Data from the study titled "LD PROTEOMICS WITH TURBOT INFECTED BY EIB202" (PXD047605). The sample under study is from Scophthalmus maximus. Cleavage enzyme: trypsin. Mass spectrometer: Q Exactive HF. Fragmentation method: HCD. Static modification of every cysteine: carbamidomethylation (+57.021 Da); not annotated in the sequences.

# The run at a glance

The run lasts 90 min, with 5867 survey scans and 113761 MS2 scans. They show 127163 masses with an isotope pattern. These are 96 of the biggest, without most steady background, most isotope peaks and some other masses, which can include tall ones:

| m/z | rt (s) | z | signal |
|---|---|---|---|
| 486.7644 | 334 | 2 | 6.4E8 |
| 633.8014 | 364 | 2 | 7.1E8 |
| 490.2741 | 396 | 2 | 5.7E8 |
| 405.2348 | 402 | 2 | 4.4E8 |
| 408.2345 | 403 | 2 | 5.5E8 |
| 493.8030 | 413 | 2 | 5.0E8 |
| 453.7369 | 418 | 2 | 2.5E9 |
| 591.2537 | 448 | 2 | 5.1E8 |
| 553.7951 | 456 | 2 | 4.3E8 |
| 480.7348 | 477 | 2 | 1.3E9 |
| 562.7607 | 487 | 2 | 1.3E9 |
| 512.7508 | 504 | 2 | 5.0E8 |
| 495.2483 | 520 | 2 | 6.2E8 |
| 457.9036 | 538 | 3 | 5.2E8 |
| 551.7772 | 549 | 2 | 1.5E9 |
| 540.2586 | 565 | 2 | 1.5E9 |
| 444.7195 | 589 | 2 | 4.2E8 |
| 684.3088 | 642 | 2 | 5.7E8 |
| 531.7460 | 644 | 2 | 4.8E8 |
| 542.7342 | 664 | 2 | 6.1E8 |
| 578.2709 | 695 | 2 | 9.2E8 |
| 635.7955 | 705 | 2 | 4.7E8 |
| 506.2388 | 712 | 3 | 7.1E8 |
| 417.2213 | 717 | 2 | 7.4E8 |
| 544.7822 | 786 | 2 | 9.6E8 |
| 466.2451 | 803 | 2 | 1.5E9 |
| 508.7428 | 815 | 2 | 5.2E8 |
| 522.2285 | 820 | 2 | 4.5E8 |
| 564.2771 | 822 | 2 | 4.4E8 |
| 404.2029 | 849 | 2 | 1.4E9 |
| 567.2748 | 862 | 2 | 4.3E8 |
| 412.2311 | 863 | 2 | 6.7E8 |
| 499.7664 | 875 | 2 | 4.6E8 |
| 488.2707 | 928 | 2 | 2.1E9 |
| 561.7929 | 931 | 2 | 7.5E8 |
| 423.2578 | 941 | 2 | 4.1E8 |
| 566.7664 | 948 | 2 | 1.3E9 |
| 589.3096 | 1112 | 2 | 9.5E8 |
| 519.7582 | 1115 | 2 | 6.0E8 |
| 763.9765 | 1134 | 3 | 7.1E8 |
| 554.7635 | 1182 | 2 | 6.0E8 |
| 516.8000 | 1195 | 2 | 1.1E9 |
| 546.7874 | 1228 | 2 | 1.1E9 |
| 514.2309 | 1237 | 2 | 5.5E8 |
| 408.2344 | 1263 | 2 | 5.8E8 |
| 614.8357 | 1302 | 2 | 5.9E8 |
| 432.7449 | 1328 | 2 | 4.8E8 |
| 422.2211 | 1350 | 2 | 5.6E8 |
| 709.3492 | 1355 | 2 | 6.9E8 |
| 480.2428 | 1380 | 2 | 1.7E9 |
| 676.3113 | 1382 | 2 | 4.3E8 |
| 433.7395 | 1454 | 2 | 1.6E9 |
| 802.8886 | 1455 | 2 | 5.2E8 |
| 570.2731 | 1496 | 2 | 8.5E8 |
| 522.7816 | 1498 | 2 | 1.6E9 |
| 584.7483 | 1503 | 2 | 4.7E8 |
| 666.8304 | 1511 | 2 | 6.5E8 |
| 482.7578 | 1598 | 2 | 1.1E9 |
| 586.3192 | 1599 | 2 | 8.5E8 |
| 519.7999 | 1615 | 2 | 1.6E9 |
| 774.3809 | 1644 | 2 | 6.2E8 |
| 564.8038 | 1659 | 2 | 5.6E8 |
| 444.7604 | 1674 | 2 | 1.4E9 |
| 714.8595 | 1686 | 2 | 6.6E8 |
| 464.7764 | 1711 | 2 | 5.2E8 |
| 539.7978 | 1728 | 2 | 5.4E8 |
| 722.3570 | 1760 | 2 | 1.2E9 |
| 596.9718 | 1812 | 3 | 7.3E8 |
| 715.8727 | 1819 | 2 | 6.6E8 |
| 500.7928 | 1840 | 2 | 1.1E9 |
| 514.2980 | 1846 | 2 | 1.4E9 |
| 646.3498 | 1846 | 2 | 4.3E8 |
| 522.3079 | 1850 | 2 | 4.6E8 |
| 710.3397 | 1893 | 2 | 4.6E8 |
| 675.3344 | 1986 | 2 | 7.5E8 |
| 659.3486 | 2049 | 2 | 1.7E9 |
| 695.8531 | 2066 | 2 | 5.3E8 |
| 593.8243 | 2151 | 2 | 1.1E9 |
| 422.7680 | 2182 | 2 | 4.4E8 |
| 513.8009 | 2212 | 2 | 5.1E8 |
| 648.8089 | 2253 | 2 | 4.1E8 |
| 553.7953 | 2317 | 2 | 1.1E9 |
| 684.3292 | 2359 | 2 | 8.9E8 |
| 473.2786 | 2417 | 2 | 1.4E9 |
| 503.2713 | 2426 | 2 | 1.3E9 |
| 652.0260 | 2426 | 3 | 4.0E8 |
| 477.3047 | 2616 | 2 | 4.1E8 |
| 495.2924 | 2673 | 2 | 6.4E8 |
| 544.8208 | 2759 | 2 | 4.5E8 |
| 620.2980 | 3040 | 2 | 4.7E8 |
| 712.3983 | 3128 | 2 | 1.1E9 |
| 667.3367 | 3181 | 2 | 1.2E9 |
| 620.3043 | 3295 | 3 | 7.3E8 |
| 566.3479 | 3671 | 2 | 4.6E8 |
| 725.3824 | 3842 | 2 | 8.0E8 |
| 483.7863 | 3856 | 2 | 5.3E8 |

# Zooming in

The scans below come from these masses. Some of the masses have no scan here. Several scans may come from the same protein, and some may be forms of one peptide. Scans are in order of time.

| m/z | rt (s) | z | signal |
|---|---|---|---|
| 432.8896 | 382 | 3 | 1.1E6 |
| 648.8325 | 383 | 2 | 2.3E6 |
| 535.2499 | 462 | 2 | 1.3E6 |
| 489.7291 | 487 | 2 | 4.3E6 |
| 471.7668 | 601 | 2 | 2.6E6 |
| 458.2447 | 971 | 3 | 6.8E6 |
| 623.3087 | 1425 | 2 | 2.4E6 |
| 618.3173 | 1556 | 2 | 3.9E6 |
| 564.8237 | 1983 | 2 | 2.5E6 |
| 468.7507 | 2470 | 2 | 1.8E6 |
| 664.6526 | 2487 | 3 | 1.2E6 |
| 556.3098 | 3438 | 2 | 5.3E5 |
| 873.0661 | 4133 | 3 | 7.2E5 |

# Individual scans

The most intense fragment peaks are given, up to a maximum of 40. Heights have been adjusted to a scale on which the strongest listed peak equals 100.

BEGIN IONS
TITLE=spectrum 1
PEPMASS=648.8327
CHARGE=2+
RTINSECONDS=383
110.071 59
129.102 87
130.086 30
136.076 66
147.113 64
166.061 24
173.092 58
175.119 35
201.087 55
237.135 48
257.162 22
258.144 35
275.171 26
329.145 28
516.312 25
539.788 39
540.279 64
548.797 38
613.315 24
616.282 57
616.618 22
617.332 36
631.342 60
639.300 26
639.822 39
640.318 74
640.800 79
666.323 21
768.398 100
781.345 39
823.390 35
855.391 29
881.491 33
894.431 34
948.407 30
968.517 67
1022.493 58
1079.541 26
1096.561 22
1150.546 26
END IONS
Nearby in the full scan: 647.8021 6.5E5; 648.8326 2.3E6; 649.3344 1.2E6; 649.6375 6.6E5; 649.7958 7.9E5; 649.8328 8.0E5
Proposed peptide: AEQSLHDLQQK
Probability correct: 99%
Fragment annotation: 110.071 = H immonium, 129.102 = y1-H2O, 130.086 = y1-NH3, 147.113 = y1, 173.092 = a2, 201.087 = b2, 257.162 = y2-H2O, 258.144 = y2-NH3, 275.171 = y2, 329.145 = b3, 516.312 = y4, 539.788 = y9-H2O^2, 540.279 = y9-NH3^2, 548.797 = y9^2, 613.315 = y10^2, 631.342 = y5, 639.822 = parent-H2O^2, 640.318 = parent-NH3^2, 666.323 = b6, 768.398 = y6, 781.345 = b7, 881.491 = y7, 894.431 = b8, 968.517 = y8, 1022.493 = b9, 1079.541 = y9-NH3, 1096.561 = y9, 1150.546 = b10

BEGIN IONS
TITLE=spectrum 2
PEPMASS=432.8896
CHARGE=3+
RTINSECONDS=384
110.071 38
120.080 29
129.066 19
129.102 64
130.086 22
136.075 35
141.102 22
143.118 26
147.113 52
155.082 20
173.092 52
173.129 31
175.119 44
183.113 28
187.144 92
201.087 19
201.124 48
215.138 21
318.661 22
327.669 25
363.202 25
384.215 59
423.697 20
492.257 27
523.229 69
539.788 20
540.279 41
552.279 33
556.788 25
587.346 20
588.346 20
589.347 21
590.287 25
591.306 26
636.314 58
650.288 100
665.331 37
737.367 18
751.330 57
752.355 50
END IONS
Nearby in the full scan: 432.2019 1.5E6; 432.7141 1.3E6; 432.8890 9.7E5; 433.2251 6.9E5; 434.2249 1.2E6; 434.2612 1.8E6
Proposed peptide: AEQSLHDLQQK
Probability correct: 60%
Fragment annotation: 110.071 = H immonium, 129.102 = y1-H2O, 130.086 = y1-NH3, 147.113 = y1, 173.092 = a2, 201.087 = b2, 539.788 = y9-H2O^2, 540.279 = y9-NH3^2

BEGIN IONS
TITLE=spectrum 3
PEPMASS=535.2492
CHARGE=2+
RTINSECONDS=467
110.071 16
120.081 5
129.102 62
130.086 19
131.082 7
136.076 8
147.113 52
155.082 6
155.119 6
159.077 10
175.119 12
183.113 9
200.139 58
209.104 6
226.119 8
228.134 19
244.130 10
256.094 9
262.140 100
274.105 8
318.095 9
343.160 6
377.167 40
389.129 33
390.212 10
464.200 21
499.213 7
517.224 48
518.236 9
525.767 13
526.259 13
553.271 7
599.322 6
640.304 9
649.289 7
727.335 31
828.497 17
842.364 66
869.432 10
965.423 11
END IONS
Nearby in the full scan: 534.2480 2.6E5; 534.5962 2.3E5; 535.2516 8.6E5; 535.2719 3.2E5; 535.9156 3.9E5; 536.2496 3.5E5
Proposed peptide: NLDSSYTGGR
Probability correct: 99%
Fragment annotation: 136.076 = Y immonium, 175.119 = y1, 200.139 = a2, 228.134 = b2, 343.160 = b3, 390.212 = y4, 499.213 = b5-H2O, 517.224 = b5, 553.271 = y5, 640.304 = y6, 727.335 = y7, 842.364 = y8

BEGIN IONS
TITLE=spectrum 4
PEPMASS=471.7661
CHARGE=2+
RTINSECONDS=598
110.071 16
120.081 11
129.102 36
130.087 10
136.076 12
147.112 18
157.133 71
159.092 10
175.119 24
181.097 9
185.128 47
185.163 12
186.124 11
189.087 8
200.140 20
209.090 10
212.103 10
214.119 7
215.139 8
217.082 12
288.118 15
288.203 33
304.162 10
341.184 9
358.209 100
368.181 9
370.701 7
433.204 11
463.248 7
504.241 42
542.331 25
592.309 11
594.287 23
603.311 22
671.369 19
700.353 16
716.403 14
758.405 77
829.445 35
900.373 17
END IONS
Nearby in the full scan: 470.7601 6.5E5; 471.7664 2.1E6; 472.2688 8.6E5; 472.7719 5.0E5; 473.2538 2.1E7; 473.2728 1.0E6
Proposed peptide: LASEALPNK
Probability correct: 99%
Fragment annotation: 129.102 = y1-H2O, 130.087 = y1-NH3, 147.112 = y1, 157.133 = a2, 185.128 = b2, 189.087 = internal SE-CO, 212.103 = internal PN, 217.082 = internal SE, 288.118 = internal ASE, 341.184 = y3-NH3, 358.209 = y3, 370.701 = y7-H2O^2, 542.331 = y5, 671.369 = y6, 758.405 = y7, 829.445 = y8

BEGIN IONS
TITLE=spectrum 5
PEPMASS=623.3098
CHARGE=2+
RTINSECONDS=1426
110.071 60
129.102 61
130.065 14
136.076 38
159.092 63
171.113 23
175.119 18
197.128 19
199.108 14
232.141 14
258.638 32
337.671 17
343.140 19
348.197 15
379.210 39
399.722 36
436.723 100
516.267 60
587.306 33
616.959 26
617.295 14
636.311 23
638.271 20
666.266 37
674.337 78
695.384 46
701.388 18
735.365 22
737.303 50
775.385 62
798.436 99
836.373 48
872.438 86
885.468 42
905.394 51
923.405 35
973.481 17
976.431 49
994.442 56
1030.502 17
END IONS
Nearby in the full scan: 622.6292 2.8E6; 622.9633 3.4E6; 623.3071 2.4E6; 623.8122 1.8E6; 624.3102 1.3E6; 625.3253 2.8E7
Proposed peptide: SSWSPPESLQK
Probability correct: 90%
Fragment annotation: 129.102 = y1-H2O, 159.092 = W immonium, 343.140 = b3-H2O, 399.722 = y7^2, 587.306 = y5-NH3, 701.388 = y6, 798.436 = y7, 885.468 = y8

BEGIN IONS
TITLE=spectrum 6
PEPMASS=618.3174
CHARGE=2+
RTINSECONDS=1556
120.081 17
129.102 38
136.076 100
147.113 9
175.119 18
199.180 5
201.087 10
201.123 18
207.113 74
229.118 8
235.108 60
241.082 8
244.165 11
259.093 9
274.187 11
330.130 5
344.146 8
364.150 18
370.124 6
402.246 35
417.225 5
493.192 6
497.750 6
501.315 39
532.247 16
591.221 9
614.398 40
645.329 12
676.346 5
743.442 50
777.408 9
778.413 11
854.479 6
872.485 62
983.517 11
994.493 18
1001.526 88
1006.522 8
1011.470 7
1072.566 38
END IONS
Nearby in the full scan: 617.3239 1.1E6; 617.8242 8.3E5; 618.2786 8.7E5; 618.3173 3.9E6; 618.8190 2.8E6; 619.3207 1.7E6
Proposed peptide: YAEEELVQVR
Probability correct: 99%
Fragment annotation: 136.076 = Y immonium, 175.119 = y1, 201.087 = internal AE, 207.113 = a2, 235.108 = b2, 241.082 = internal EE-H2O, 259.093 = internal EE, 274.187 = y2, 330.130 = internal AEE, 364.150 = b3, 402.246 = y3, 493.192 = b4, 501.315 = y4, 614.398 = y5, 743.442 = y6, 854.479 = y7-H2O, 872.485 = y7, 983.517 = y8-H2O, 1001.526 = y8, 1072.566 = y9

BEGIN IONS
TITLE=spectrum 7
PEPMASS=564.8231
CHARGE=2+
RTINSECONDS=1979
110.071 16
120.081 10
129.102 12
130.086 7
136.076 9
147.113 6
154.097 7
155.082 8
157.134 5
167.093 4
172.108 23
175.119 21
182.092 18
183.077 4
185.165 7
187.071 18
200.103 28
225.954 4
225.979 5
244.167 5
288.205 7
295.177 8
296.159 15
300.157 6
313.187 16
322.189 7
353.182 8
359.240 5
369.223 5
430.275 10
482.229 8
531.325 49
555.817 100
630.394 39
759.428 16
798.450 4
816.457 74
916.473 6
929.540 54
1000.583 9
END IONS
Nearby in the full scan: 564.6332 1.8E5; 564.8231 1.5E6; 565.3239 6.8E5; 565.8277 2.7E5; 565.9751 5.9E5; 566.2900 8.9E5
Proposed peptide: QALGEVTAALR
Probability correct: 99%
Fragment annotation: 172.108 = a2, 175.119 = y1, 182.092 = b2-H2O, 183.077 = b2-NH3, 187.071 = internal GE, 200.103 = b2, 288.205 = y2, 295.177 = b3-H2O, 296.159 = b3-NH3, 300.157 = internal LGE, 313.187 = b3, 353.182 = b4-NH3, 359.240 = y3, 430.275 = y4, 482.229 = b5-NH3, 531.325 = y5, 555.817 = parent-H2O^2, 630.394 = y6, 759.428 = y7, 798.450 = y8-H2O, 816.457 = y8, 929.540 = y9, 1000.583 = y10

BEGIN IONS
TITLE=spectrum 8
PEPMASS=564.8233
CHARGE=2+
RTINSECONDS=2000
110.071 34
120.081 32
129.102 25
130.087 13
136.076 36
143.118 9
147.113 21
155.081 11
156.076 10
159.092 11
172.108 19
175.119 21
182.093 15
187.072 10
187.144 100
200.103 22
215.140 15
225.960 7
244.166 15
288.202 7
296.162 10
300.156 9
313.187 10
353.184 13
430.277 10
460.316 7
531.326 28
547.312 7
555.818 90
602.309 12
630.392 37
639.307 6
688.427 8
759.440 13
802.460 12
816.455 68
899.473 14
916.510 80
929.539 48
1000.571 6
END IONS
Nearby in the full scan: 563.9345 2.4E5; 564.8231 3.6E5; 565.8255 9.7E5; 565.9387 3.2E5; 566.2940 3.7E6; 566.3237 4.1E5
The same precursor as scan 7 and at about the same time. Recurring here: that scan's y2, y4, y5, y6, y7, y8, y9 and y10.
Proposed peptide: QALGEVTAALR
Probability correct: 99%
Fragment annotation: 172.108 = a2, 175.119 = y1, 182.093 = b2-H2O, 187.072 = internal GE, 200.103 = b2, 288.202 = y2, 296.162 = b3-NH3, 300.156 = internal LGE, 313.187 = b3, 353.184 = b4-NH3, 430.277 = y4, 531.326 = y5, 555.818 = parent-H2O^2, 630.392 = y6, 759.440 = y7, 816.455 = y8, 929.539 = y9, 1000.571 = y10

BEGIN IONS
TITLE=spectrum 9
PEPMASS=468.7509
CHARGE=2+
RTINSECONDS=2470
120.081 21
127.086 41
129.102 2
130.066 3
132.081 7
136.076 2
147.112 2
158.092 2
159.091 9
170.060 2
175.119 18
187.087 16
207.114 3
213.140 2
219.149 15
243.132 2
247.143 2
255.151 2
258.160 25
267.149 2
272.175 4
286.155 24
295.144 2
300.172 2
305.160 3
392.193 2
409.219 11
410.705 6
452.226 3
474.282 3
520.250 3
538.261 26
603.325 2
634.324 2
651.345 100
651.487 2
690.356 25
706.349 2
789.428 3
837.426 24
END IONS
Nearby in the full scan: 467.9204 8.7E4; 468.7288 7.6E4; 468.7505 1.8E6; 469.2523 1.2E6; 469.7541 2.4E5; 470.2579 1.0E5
Proposed peptide: VWLESFR
Probability correct: 99%
Fragment annotation: 120.081 = F immonium, 158.092 = y1-NH3, 159.091 = W immonium, 175.119 = y1, 243.132 = internal LE, 258.160 = a2, 272.175 = internal WL-CO, 286.155 = b2, 300.172 = internal WL, 305.160 = y2-NH3, 392.193 = y3-NH3, 409.219 = y3, 410.705 = y6-NH3^2, 520.250 = y4-H2O, 538.261 = y4, 634.324 = y5-NH3, 651.345 = y5, 837.426 = y6

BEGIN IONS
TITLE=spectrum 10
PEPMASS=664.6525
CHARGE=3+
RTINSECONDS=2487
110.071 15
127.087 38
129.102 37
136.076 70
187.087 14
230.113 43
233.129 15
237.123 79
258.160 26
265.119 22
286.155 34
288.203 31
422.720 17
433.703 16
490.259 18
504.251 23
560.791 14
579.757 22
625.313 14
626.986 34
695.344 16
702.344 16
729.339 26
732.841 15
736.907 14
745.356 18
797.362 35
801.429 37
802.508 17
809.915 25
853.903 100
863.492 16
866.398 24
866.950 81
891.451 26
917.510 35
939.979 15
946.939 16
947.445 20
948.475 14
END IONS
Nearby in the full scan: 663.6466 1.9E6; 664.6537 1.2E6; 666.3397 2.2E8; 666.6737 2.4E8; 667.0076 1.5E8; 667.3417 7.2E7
Proposed peptide: VWLESFRDEQPDSDLR
Probability correct: 90%
Fragment annotation: 237.123 = y4-NH3^2, 258.160 = a2, 286.155 = b2, 288.203 = y2, 490.259 = y4, 702.344 = y6, 732.841 = y12^2, 797.362 = y13^2, 853.903 = y14^2, 946.939 = y15^2, 947.445 = y15^2 M+1

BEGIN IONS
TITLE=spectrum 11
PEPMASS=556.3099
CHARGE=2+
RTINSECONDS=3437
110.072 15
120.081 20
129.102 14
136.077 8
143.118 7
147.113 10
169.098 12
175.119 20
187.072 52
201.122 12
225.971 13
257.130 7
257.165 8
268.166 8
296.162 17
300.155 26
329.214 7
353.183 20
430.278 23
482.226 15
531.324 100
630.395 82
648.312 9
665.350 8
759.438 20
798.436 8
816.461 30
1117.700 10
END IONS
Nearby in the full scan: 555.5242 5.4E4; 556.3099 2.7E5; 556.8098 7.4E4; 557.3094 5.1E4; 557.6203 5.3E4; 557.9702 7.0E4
Compared with scan 7, this peptide measures about 17.03 Da lighter. Recurring here: that scan's y1, y4, y5, y6, y7 and y8. Moved by the same mass: that scan's b3 to 296.162.
Proposed peptide: [Gln->pyro-Glu]-QALGEVTAALR
Probability correct: 99%
Fragment annotation: 175.119 = y1, 187.072 = internal GE, 201.122 = internal VT, 268.166 = a3, 296.162 = b3, 300.155 = internal LGE, 353.183 = b4, 430.278 = y4, 482.226 = b5, 531.324 = y5, 630.395 = y6, 759.438 = y7, 816.461 = y8

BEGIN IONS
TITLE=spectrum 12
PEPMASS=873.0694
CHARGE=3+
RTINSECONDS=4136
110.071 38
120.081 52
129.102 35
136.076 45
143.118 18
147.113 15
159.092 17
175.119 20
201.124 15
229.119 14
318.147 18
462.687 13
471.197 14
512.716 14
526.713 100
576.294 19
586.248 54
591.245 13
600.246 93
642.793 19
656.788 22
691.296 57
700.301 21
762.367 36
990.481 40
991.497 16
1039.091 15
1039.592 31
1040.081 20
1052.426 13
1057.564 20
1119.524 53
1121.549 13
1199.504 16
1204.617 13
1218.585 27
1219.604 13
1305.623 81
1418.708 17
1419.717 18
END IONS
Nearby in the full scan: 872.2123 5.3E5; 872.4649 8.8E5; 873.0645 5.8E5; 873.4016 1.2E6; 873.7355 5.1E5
Proposed peptide: HNTFHGDDQFISVEDLWNTWR
Probability correct: 99%
Fragment annotation: 110.071 = H immonium, 120.081 = F immonium, 159.092 = W immonium, 175.119 = y1, 201.124 = internal IS, 229.119 = internal VE, 462.687 = b8^2, 526.713 = b9^2, 576.294 = y4, 591.245 = b10-H2O^2, 600.246 = b10^2, 656.788 = b11^2, 691.296 = b12-H2O^2, 700.301 = b12^2, 762.367 = y5, 990.481 = y7, 1052.426 = b9, 1119.524 = y8, 1199.504 = b10, 1218.585 = y9, 1305.623 = y10, 1418.708 = y11, 1419.717 = y11 M+1

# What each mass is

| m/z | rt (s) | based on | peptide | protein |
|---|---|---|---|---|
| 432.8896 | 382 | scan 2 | AEQSLHDLQQK (uncertain) | SAM domain-containing protein (A0A6A4SC74), if the peptide is right |
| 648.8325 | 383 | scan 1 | AEQSLHDLQQK | SAM domain-containing protein (A0A6A4SC74) |
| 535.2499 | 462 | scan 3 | NLDSSYTGGR | SAM domain-containing protein (A0A6A4SC74) |
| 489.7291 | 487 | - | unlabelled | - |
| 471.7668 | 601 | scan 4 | LASEALPNK | c1qa |
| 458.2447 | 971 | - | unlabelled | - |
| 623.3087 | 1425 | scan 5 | SSWSPPESLQK | SAM domain-containing protein (A0A6A4SC74) |
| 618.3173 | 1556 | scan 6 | YAEEELVQVR | SAM domain-containing protein (A0A6A4SC74) |
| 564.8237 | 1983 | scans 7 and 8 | QALGEVTAALR | SAM domain-containing protein (A0A6A4SC74) |
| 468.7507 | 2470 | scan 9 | VWLESFR | c1qa |
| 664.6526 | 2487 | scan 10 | VWLESFRDEQPDSDLR | c1qa |
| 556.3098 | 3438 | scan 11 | [Gln->pyro-Glu]-QALGEVTAALR | SAM domain-containing protein (A0A6A4SC74) |
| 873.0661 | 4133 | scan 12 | HNTFHGDDQFISVEDLWNTWR | SAM domain-containing protein (A0A6A4SC74) |

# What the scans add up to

- Scans 1, 3, 5, 6, 7, 8, 11 and 12: 6 peptides of SAM domain-containing protein (F2P81_016776, A0A6A4SC74). These scans cover residues 382-402, 531-541, 593-602, 616-626, 691-701 and 732-741 of its 957 residues. Scan 2 may belong here too.
- Scans 4, 9 and 10: 3 peptides of C1q domain-containing protein (c1qa, A0A8D3CQ50). These scans cover residues 185-193 and 221-236 of its 251 residues.